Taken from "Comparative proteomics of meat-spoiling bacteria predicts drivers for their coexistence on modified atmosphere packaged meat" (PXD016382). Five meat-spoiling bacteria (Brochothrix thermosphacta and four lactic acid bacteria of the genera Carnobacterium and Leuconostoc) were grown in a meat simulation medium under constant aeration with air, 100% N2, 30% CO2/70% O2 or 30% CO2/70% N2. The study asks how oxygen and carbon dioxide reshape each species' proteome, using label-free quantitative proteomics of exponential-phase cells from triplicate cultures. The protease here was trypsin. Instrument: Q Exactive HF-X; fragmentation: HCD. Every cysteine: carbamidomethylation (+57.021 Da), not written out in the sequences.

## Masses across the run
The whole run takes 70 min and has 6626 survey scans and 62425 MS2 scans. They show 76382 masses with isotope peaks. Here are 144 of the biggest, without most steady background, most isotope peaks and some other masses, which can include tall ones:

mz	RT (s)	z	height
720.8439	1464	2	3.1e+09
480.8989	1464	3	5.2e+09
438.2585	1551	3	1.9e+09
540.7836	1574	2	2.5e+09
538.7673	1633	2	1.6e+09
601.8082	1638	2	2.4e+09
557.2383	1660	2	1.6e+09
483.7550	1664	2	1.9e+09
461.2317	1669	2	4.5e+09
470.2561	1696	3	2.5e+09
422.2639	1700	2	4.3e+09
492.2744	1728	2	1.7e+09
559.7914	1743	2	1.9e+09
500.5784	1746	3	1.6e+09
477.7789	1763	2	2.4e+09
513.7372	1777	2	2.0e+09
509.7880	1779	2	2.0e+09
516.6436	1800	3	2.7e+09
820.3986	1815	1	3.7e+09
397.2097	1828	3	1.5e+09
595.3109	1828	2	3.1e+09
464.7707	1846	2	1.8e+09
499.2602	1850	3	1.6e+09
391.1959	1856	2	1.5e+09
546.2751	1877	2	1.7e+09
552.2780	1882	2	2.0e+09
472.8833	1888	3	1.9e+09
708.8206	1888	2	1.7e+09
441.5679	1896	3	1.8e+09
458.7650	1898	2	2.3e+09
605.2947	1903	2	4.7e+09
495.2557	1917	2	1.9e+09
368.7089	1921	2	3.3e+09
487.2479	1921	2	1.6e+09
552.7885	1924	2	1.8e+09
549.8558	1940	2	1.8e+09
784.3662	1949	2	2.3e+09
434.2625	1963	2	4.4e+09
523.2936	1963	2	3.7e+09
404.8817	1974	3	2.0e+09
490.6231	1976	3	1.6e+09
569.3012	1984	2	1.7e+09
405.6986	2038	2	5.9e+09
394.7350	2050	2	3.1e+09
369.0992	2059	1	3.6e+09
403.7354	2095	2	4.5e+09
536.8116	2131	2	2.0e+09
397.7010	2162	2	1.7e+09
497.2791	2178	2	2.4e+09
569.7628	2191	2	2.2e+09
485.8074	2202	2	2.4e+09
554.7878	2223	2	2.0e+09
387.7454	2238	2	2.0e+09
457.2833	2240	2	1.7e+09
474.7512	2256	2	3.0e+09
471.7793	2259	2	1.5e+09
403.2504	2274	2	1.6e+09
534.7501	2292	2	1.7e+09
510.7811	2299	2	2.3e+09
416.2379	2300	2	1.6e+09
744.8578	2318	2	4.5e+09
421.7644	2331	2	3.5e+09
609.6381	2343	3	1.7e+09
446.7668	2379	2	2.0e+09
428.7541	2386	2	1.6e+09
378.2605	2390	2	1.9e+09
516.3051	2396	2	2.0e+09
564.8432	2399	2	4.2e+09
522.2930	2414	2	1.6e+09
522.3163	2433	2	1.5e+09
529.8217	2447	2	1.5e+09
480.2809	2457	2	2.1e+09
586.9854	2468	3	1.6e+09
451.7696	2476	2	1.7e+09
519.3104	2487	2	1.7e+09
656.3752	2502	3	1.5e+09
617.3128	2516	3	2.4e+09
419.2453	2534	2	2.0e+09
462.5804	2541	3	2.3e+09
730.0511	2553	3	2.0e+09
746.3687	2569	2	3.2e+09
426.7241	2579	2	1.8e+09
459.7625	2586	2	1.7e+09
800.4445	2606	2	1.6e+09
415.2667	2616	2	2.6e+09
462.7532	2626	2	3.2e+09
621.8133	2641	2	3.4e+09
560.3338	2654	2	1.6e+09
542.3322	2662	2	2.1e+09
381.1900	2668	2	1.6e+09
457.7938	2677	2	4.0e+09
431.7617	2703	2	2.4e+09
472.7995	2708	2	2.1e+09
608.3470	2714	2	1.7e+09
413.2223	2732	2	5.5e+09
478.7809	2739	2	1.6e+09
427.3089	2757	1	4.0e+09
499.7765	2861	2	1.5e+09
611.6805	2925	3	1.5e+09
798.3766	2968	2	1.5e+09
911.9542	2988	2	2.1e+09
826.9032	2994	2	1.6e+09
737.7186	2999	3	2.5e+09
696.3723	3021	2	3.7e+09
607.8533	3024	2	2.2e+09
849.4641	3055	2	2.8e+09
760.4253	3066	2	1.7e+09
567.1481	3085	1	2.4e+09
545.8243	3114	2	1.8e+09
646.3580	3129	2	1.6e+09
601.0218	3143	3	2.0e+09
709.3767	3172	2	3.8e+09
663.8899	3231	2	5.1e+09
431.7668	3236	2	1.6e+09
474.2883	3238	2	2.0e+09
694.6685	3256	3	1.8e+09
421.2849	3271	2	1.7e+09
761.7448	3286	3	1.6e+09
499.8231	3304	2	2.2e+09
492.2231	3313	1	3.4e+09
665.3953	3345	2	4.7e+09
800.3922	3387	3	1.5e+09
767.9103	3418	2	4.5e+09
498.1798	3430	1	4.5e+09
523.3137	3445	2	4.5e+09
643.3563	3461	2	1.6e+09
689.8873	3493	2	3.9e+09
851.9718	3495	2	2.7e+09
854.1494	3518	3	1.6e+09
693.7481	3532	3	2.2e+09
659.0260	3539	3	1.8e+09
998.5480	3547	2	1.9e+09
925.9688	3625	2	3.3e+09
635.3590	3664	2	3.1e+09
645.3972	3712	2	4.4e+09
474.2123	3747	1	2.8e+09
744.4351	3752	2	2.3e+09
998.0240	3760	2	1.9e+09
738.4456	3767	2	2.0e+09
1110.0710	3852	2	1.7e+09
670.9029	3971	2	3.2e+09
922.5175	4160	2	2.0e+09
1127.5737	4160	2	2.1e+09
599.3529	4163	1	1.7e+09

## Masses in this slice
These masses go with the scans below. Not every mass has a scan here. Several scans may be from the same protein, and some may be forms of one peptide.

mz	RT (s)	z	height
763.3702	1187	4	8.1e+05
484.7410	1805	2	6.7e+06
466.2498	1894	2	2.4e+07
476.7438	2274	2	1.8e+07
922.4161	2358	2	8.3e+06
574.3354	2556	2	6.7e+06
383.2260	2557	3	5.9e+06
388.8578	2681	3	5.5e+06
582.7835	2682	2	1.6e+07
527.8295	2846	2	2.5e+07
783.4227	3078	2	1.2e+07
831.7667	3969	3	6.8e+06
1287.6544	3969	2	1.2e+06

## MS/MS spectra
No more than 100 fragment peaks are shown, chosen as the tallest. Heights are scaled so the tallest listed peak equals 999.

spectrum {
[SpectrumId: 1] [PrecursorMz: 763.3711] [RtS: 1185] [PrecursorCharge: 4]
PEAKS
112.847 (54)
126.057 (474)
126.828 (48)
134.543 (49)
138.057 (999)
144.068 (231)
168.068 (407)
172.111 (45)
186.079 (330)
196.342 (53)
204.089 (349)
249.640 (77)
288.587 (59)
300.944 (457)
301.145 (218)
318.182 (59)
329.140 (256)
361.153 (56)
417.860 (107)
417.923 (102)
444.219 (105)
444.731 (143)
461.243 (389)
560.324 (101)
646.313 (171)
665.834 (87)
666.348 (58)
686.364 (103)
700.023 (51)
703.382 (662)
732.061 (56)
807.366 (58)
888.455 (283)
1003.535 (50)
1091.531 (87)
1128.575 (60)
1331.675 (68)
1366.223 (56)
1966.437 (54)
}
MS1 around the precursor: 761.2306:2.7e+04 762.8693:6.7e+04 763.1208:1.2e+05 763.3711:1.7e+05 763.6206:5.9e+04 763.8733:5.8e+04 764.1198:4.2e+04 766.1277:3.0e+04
Assignment: no confident match

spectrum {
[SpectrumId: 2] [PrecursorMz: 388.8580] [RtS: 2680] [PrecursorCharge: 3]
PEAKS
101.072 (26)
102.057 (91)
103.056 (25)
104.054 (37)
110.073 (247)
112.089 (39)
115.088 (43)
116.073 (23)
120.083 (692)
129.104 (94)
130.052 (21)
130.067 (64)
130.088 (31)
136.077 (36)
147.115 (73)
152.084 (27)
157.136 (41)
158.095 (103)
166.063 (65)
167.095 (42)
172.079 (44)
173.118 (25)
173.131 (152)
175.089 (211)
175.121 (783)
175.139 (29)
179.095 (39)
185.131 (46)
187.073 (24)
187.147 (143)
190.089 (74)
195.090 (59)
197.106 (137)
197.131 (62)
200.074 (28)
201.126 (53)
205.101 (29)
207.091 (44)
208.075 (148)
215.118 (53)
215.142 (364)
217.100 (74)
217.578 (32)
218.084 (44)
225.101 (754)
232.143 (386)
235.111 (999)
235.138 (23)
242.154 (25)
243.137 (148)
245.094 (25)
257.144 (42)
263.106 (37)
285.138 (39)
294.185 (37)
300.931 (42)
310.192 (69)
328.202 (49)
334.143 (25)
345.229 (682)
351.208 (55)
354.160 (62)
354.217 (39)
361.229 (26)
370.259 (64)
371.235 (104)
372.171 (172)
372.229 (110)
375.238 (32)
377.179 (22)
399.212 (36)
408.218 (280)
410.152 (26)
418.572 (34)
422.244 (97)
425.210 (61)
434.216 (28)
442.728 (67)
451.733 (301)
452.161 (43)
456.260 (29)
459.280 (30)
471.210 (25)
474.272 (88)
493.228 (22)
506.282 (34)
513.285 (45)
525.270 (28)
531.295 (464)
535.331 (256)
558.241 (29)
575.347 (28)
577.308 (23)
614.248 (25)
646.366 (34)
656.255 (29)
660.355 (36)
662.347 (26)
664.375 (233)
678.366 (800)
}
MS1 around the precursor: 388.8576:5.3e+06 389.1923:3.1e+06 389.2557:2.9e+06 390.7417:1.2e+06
Assignment: DFSHFGELGR (very strong)
Fragment matches:
175.121 y1
232.143 y2
345.229 y3
173.118 y3²⁺
474.272 y4
531.295 y5
678.366 y6
408.218 y7²⁺
451.733 y8²⁺
525.270 y9²⁺
263.106 b2
158.095 y1-NH3
215.118 y2-NH3
328.202 y3-NH3
456.260 y4-H2O
513.285 y5-H2O
257.144 y5-H2O²⁺
660.355 y6-H2O
399.212 y7-H2O²⁺
442.728 y8-H2O²⁺
245.094 b2-H2O
235.111 a2
187.073 int GE
197.106 int SH-CO
205.101 int FG
207.091 int SH-H2O
215.142 int EL-CO
225.101 int SH
243.137 int EL
285.138 int HF
334.143 int FGE
354.160 int FSH-H2O
372.171 int FSH
102.057 Imm-E
110.073 Imm-H
112.089 Imm-R-NH3
120.083 Imm-F

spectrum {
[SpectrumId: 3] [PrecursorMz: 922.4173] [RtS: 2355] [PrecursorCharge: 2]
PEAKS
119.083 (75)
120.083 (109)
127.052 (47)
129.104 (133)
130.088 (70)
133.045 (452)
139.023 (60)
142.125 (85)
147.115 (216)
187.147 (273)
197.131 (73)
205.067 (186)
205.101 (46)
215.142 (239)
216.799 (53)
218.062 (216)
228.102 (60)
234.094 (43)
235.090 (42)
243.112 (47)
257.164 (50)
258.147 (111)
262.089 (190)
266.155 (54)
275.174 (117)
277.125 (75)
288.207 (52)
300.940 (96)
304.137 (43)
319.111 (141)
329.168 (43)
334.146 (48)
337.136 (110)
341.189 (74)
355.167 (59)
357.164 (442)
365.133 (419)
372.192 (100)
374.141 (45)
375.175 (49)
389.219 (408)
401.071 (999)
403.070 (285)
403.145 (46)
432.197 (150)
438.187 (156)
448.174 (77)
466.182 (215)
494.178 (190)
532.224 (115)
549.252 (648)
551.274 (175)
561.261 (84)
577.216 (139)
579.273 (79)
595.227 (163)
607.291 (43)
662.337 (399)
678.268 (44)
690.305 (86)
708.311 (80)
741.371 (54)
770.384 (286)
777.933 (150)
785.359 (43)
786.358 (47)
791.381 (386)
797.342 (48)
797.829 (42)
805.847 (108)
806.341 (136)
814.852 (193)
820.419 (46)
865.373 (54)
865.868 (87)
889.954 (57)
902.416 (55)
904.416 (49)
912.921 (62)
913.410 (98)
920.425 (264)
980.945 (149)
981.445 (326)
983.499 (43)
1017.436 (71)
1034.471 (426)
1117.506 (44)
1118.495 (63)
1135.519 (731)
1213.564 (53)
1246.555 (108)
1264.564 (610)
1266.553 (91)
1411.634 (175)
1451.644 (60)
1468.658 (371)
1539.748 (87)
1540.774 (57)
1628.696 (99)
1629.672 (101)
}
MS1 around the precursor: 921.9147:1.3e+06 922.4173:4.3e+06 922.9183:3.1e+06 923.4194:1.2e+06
Assignment: ITCGFETNEELCNQK via the M+1 peak (very strong)
Fragment matches:
147.115 y1
275.174 y2
389.219 y3
549.252 y4
662.337 y5
791.381 y6
920.425 y7
1034.471 y8
1135.519 y9
1264.564 y10
1411.634 y11
1468.658 y12
1628.696 y13
814.852 y13²⁺
865.373 y14²⁺
215.142 b2
375.175 b3
432.197 b4
579.273 b5
708.311 b6
129.104 y1-H2O
130.088 y1-NH3
257.164 y2-H2O
258.147 y2-NH3
372.192 y3-NH3
532.224 y4-NH3
902.416 y7-H2O
1017.436 y8-NH3
1117.506 y9-H2O
1118.495 y9-NH3
1246.555 y10-H2O
805.847 y13-H2O²⁺
806.341 y13-NH3²⁺
197.131 b2-H2O
357.164 b3-H2O
561.261 b5-H2O
690.305 b6-H2O
187.147 a2
551.274 a5
913.410 precursor-NH3²⁺
205.101 int GF
218.062 int CG
234.094 int TC-CO
243.112 int NQ
262.089 int TC
319.111 int TCG
334.146 int GFE
365.133 int CGF
403.145 int CNQ
466.182 int TCGF
494.178 int CGFE
120.083 Imm-F
133.045 Imm-C(cam)
865.868 y14²⁺ 13C

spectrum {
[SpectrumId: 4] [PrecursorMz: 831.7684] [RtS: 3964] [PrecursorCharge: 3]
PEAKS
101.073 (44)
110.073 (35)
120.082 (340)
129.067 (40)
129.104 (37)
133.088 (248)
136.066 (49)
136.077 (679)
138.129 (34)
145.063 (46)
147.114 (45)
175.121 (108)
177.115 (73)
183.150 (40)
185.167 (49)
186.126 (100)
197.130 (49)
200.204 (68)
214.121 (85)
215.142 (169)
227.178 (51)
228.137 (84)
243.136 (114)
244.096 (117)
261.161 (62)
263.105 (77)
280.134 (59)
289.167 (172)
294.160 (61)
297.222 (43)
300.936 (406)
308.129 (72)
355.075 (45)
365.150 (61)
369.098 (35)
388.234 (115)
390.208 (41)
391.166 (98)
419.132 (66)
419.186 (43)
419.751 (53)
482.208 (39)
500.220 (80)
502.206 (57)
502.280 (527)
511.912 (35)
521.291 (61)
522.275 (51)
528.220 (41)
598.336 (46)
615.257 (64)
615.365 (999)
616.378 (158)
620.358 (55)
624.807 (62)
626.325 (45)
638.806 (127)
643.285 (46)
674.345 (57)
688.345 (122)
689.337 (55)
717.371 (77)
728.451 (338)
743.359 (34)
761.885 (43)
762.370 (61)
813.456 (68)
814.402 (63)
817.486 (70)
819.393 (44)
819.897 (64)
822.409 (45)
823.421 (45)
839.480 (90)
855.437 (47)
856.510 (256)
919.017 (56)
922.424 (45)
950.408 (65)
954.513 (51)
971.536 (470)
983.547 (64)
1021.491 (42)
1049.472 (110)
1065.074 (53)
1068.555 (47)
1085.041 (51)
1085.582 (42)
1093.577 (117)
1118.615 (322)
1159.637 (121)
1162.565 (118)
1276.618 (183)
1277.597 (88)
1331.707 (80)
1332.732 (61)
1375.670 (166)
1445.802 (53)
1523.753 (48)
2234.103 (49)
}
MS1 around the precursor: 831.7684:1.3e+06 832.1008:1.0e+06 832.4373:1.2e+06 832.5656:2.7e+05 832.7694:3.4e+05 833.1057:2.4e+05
Assignment: SGYGYEVGHVLNVFDQILNVNR (very strong)
Fragment matches:
175.121 y1
289.167 y2
388.234 y3
502.280 y4
615.365 y5
728.451 y6
856.510 y7
971.536 y8
1118.615 y9
1331.707 y11
919.017 y16²⁺
983.547 y17²⁺
1065.074 y18²⁺
1093.577 y19²⁺
145.063 b2
308.129 b3
365.150 b4
528.220 b5
950.408 b9
1049.472 b10
1162.565 b11
1276.618 b12
638.806 b12²⁺
1375.670 b13
688.345 b13²⁺
761.885 b14²⁺
819.393 b15²⁺
598.336 y5-NH3
839.480 y7-NH3
954.513 y8-NH3
280.134 a3
500.220 a5
1021.491 a10
186.126 int NV-CO
214.121 int NV
227.178 int IL
228.137 int LN
244.096 int DQ
263.105 int FD
294.160 int VGH
391.166 int FDQ
101.073 Imm-Q
110.073 Imm-H
120.082 Imm-F
136.077 Imm-Y
819.897 b15²⁺ 13C

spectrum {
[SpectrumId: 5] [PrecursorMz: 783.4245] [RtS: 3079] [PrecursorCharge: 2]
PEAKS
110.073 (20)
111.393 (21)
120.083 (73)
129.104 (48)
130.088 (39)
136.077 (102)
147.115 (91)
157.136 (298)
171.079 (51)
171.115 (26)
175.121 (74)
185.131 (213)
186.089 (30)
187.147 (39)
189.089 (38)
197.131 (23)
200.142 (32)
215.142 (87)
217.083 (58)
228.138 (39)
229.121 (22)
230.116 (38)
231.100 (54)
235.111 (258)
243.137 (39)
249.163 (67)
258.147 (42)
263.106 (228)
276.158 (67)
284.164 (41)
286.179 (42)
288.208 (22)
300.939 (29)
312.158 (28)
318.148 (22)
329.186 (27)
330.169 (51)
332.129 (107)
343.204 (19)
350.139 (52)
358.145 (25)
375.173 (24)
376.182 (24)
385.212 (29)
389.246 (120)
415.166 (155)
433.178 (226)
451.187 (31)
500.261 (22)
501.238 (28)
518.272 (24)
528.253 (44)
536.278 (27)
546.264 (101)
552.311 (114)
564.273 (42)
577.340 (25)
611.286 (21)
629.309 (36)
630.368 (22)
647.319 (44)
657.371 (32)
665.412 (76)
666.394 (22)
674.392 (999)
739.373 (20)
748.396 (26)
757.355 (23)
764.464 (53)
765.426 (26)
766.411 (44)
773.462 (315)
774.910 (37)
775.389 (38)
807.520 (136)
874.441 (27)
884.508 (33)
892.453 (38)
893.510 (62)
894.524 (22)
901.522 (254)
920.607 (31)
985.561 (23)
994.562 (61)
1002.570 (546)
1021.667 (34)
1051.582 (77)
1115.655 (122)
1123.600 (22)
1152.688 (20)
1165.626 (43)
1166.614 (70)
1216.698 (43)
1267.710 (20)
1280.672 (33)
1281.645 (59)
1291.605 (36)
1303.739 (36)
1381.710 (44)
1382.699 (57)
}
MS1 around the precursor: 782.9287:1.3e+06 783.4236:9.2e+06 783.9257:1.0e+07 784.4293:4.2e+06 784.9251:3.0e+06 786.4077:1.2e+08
Assignment: DFSTLTQVPSTTIR (very strong)
Fragment matches:
175.121 y1
288.208 y2
577.340 y5
674.392 y6
773.462 y7
901.522 y8
1002.570 y9
1115.655 y10
1216.698 y11
1303.739 y12
263.106 b2
350.139 b3
451.187 b4
564.273 b5
892.453 b8
657.371 y6-NH3
332.129 b3-H2O
433.178 b4-H2O
546.264 b5-H2O
874.441 b8-H2O
235.111 a2
536.278 a5
774.910 precursor-NH3²⁺
171.079 int ST-H2O
187.147 int TL-CO
189.089 int ST
197.131 int VP
200.142 int QV-CO
215.142 int TL
228.138 int QV
230.116 int TQ
284.164 int VPS
329.186 int TQV
343.204 int LTQ
385.212 int VPST
120.083 Imm-F

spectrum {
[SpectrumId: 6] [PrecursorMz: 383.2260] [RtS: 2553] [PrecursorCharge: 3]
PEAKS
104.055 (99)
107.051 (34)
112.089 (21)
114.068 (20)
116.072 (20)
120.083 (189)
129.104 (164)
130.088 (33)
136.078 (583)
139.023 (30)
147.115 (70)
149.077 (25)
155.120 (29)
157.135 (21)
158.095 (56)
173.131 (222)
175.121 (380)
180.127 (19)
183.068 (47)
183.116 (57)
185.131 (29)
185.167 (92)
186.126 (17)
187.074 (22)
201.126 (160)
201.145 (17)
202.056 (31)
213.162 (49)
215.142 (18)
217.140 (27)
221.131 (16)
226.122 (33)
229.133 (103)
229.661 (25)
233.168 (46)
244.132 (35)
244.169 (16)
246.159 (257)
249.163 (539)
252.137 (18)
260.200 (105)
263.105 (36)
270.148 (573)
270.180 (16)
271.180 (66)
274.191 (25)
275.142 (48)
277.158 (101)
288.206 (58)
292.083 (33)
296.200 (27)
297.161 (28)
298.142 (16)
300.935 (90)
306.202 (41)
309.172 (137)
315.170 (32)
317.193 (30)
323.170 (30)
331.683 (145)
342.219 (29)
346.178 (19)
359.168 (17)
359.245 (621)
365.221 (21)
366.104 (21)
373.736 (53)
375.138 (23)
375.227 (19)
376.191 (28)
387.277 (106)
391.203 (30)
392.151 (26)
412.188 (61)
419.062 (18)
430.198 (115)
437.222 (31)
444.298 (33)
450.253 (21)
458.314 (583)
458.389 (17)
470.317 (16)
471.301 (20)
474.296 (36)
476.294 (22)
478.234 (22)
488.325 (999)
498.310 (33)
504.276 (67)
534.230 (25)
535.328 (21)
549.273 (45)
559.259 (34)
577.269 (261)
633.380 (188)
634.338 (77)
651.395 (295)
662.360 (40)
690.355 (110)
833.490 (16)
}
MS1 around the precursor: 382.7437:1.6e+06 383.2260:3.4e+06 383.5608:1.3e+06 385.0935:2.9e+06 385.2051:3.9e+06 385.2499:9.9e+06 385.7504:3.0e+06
Assignment: ADKDFIVIAR (very strong)
Fragment matches:
175.121 y1
246.159 y2
359.245 y3
180.127 y3²⁺
458.314 y4
229.661 y4²⁺
187.074 b2
315.170 b3
430.198 b4
577.269 b5
690.355 b6
158.095 y1-NH3
229.133 y2-NH3
342.219 y3-NH3
297.161 b3-H2O
298.142 b3-NH3
412.188 b4-H2O
559.259 b5-H2O
549.273 a5
662.360 a6
376.191 int DFI
391.203 int KDF
112.089 Imm-R-NH3
120.083 Imm-F

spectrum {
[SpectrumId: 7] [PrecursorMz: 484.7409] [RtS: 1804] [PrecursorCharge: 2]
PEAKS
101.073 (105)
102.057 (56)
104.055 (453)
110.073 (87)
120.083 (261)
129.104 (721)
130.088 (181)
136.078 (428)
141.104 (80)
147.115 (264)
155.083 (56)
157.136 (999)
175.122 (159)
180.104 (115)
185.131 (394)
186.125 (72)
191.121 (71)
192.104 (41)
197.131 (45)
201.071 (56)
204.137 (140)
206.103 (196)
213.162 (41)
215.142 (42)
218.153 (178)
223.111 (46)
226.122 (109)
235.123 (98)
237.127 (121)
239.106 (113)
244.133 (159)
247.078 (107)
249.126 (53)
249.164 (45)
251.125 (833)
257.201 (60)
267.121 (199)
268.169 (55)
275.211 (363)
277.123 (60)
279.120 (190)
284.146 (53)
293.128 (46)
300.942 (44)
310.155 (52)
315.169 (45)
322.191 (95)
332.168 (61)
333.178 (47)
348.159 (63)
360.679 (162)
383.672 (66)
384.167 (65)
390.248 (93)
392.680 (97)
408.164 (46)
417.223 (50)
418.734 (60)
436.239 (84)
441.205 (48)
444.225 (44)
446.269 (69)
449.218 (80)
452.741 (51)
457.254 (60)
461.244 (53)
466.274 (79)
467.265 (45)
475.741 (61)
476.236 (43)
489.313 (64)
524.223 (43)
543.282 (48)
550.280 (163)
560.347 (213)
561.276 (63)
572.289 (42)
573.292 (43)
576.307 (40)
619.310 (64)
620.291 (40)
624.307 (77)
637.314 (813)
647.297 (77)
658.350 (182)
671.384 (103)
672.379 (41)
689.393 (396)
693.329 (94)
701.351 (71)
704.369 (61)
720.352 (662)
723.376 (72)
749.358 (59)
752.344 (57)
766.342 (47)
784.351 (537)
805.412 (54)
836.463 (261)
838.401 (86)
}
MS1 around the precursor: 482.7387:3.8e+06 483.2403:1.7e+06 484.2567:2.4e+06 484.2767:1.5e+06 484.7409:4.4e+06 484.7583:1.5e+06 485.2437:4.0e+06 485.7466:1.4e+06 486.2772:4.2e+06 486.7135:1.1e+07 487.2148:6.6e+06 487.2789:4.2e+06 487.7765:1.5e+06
Assignment: ALM(ox)SNNFR (very strong)
Fragment matches:
175.122 y1
322.191 y2
436.239 y3
550.280 y4
637.314 y5
784.351 y6
392.680 y6²⁺
449.218 y7²⁺
185.131 b2
332.168 b3
620.291 y5-NH3
310.155 y5-H2O²⁺
720.352 y6-CH4SO
766.342 y6-H2O
360.679 y6-CH4SO²⁺
383.672 y6-H2O²⁺
384.167 y6-NH3²⁺
417.223 y7-CH4SO²⁺
268.169 b3-CH4SO
157.136 a2
452.741 precursor-CH4SO²⁺
475.741 precursor-H2O²⁺
104.055 Imm-M
120.083 Imm-F
Likely also present: MFEAVDKK (2+), giving y1 147.115, y2 275.211, b2 279.120, b3 408.164, y4 489.313, y5 560.347, y6 689.393, y7 836.463

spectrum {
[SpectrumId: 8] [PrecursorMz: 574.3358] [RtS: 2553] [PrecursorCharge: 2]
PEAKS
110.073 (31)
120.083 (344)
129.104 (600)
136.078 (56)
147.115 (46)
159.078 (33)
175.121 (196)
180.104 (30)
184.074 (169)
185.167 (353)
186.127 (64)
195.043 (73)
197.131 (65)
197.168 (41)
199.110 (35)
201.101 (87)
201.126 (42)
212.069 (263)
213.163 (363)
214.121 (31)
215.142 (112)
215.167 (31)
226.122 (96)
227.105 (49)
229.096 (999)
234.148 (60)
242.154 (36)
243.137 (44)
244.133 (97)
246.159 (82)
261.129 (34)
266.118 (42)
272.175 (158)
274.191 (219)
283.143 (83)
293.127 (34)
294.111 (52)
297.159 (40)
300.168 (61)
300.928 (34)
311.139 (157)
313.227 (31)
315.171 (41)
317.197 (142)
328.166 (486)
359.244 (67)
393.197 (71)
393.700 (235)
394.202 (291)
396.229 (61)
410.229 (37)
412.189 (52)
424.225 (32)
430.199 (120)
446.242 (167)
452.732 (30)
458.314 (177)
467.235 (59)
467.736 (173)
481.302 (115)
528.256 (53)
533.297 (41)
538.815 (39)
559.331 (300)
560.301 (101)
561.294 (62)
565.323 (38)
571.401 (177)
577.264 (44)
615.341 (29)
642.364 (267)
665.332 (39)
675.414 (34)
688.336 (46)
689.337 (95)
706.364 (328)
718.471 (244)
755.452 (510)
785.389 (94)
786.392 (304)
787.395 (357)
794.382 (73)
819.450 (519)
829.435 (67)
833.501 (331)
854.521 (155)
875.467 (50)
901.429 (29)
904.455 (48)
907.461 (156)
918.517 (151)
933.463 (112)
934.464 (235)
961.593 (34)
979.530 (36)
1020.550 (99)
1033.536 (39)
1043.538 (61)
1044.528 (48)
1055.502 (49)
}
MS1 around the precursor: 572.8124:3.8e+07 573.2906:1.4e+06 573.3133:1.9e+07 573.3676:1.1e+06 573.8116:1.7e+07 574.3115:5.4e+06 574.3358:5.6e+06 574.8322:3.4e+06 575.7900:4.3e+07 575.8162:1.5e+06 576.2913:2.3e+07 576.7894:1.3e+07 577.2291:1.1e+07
The same neutral mass as scan 6, at another charge and at about the same time. Recurring here: scan 6's b3, b4, b5, y1, y2, y3 and y4.
Assignment: ADKDFIVIAR (very strong)
Fragment matches:
175.121 y1
246.159 y2
359.244 y3
458.314 y4
571.401 y5
718.471 y6
833.501 y7
961.593 y8
481.302 y8²⁺
538.815 y9²⁺
315.171 b3
430.199 b4
577.264 b5
297.159 b3-H2O
412.189 b4-H2O
159.078 a2
120.083 Imm-F

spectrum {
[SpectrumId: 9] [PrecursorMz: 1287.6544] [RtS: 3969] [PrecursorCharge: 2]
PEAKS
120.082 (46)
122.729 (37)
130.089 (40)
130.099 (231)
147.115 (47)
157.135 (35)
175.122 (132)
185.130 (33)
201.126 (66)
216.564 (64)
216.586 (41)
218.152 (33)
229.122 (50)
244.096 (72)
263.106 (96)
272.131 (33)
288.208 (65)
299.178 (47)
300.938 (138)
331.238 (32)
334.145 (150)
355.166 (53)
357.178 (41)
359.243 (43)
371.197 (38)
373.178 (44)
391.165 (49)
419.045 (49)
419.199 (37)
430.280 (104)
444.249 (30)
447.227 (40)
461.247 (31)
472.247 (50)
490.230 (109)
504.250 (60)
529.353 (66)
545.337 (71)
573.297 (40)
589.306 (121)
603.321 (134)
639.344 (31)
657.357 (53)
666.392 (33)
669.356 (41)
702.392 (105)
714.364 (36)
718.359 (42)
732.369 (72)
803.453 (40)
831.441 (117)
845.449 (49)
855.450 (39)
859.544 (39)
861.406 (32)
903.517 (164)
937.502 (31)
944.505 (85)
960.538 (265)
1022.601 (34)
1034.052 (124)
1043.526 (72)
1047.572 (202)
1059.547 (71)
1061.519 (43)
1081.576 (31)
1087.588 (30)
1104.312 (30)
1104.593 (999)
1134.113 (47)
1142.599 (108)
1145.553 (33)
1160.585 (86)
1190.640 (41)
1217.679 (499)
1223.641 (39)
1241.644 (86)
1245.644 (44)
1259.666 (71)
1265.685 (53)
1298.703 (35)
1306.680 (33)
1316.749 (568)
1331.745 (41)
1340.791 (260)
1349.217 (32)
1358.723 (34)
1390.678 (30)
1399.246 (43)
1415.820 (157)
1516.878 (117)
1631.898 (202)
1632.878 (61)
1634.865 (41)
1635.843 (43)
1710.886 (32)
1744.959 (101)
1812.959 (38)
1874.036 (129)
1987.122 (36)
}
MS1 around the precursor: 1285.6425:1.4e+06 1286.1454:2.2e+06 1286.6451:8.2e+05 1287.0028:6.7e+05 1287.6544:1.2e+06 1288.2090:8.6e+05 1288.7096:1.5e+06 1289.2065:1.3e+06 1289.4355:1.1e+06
Assignment: no peptide assigned

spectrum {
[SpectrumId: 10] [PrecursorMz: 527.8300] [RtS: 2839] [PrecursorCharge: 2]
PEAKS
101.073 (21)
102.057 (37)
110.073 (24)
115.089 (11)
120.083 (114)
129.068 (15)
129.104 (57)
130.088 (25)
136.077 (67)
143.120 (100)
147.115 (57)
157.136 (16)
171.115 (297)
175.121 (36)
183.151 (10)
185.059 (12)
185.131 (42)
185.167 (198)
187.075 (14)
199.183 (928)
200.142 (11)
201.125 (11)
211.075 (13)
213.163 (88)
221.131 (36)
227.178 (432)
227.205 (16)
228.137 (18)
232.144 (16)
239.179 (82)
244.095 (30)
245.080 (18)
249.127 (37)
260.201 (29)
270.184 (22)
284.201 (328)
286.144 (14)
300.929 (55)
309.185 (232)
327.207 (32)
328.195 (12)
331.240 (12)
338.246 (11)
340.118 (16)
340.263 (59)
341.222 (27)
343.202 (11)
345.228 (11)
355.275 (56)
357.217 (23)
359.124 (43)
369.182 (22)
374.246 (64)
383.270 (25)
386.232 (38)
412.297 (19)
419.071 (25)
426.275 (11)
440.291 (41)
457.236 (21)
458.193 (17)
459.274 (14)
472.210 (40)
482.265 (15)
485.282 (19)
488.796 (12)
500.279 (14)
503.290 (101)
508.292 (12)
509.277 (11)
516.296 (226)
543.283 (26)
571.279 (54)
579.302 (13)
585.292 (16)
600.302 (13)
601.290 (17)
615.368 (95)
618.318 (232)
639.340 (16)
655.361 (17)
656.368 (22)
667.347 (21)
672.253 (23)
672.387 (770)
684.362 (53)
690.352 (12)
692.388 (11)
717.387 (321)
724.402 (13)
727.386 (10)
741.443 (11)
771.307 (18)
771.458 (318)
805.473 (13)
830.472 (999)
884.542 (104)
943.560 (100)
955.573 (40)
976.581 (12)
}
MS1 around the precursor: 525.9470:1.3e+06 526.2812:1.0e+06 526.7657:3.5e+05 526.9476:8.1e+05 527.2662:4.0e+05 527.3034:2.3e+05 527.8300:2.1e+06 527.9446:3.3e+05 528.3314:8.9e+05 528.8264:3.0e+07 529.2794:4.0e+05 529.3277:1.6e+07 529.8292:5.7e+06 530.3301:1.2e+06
Assignment: VALVGVGNLGR (very strong)
Fragment matches:
175.121 y1
232.144 y2
345.228 y3
459.274 y4
516.296 y5
615.368 y6
672.387 y7
771.458 y8
386.232 y8²⁺
884.542 y9
955.573 y10
171.115 b2
284.201 b3
383.270 b4
440.291 b5
655.361 y7-NH3
143.120 a2
355.275 a4
412.297 a5
270.184 int LVG
341.222 int ALVG
Likely also present: IILVDENLK (2+), giving y1 147.115, b2 227.178, y2 260.201, b3 340.263, y3 374.246, y4 503.290, y5 618.318, y6 717.387, y7 830.472, y8 943.560

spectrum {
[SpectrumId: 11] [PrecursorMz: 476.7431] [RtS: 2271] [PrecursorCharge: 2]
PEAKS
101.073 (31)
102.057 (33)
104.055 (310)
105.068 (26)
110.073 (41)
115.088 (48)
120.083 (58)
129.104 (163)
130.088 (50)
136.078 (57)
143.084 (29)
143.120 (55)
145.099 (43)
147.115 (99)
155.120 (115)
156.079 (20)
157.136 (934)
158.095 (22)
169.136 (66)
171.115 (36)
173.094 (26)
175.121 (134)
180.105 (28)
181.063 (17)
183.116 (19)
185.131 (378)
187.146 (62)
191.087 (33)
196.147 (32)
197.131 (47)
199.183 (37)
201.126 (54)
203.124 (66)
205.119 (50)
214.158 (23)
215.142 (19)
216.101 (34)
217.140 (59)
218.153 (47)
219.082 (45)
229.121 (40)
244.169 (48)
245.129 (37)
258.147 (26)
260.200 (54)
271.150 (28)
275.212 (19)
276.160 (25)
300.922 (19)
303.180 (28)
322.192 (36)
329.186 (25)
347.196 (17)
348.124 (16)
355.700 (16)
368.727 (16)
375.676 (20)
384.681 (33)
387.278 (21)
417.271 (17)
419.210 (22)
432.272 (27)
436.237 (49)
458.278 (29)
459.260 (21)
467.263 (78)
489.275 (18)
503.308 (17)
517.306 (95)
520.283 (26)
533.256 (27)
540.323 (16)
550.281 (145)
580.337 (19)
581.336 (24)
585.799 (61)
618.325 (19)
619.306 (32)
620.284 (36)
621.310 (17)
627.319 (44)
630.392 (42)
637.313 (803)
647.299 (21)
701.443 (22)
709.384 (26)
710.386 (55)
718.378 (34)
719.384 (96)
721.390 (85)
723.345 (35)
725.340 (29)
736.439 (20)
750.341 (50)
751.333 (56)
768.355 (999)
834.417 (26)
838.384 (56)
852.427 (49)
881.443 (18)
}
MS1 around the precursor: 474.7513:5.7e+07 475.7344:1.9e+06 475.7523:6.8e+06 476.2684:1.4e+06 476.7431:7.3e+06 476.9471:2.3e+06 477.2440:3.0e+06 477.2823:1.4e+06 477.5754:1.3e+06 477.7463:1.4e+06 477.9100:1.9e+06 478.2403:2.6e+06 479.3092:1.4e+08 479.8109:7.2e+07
Against scan 7, this peptide measures about 16.00 Da lighter. The peaks in common include that scan's b2, y1, y2, y3, y4 and y5. Shifted by that mass, divided by the ion's charge: scan 7's y6 to 768.355, y6²⁺ to 384.681.
Assignment: ALMSNNFR (very strong)
Fragment matches:
175.121 y1
322.192 y2
436.237 y3
550.281 y4
637.313 y5
768.355 y6
384.681 y6²⁺
881.443 y7
185.131 b2
158.095 y1-NH3
419.210 y3-NH3
533.256 y4-NH3
619.306 y5-H2O
620.284 y5-NH3
750.341 y6-H2O
751.333 y6-NH3
375.676 y6-H2O²⁺
157.136 a2
191.087 int MS-CO
219.082 int MS
104.055 Imm-M
120.083 Imm-F

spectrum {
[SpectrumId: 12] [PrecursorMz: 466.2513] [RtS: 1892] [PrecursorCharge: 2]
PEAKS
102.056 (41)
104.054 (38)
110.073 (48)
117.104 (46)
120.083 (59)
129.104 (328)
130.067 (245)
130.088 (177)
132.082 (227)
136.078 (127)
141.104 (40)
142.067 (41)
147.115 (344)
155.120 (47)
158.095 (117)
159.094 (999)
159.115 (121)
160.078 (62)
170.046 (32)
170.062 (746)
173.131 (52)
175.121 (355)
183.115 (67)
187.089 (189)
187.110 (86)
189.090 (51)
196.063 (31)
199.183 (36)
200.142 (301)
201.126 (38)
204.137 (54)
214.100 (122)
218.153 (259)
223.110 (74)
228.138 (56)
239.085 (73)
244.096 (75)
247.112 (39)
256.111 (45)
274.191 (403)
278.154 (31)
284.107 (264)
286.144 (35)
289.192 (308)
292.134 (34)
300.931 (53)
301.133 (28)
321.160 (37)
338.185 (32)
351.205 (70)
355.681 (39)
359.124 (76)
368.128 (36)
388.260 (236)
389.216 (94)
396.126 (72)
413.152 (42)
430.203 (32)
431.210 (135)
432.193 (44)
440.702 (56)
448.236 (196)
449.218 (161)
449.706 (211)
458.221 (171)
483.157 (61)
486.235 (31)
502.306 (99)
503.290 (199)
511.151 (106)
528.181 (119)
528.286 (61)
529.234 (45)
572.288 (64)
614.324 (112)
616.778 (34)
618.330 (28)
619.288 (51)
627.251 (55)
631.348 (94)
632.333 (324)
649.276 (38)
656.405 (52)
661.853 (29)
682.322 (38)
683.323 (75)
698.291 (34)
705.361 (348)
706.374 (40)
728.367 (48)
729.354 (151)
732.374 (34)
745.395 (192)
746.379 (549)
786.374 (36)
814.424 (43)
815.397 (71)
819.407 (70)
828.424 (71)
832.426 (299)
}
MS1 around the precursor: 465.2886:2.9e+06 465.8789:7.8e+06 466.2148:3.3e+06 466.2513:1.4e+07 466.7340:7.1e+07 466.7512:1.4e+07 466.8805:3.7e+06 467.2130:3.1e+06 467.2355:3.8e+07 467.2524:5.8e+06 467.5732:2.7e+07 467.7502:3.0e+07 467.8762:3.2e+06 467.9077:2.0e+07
Assignment: VSNEIDVR (very strong)
Fragment matches:
175.121 y1
274.191 y2
389.216 y3
502.306 y4
631.348 y5
745.395 y6
832.426 y7
187.110 b2
430.203 b4
158.095 y1-NH3
614.324 y5-NH3
728.367 y6-NH3
814.424 y7-H2O
815.397 y7-NH3
159.115 a2
102.056 Imm-E
Likely also present: WNEDVAAK (2+), giving y1 147.115, y2 218.153, y3 289.192, b2 301.133, y4 388.260, y5 503.290, y6 632.333, y7 746.379

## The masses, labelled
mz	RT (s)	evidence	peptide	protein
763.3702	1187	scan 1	unknown	-
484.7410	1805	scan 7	ALM(ox)SNNFR	rex
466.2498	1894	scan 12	VSNEIDVR	rex
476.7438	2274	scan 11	ALMSNNFR	rex
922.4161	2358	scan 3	ITCGFETNEELCNQK via the M+1 peak	rex
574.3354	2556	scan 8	ADKDFIVIAR	rnpA
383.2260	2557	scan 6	ADKDFIVIAR	rnpA
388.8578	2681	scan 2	DFSHFGELGR	rex
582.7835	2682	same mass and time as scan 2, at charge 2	DFSHFGELGR	rex
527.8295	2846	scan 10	VALVGVGNLGR	rex
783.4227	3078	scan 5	DFSTLTQVPSTTIR	rex
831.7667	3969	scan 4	SGYGYEVGHVLNVFDQILNVNR	rex
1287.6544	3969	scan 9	unknown	-

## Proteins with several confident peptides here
- Scans 2, 3, 4, 5, 7, 10, 11 and 12: 7 peptides of Redox-sensing transcriptional repressor Rex (rex, A0AAW9K346). These scans cover residues 40-53, 55-86, 90-108, 115-129 and 187-194 of its 219 residues.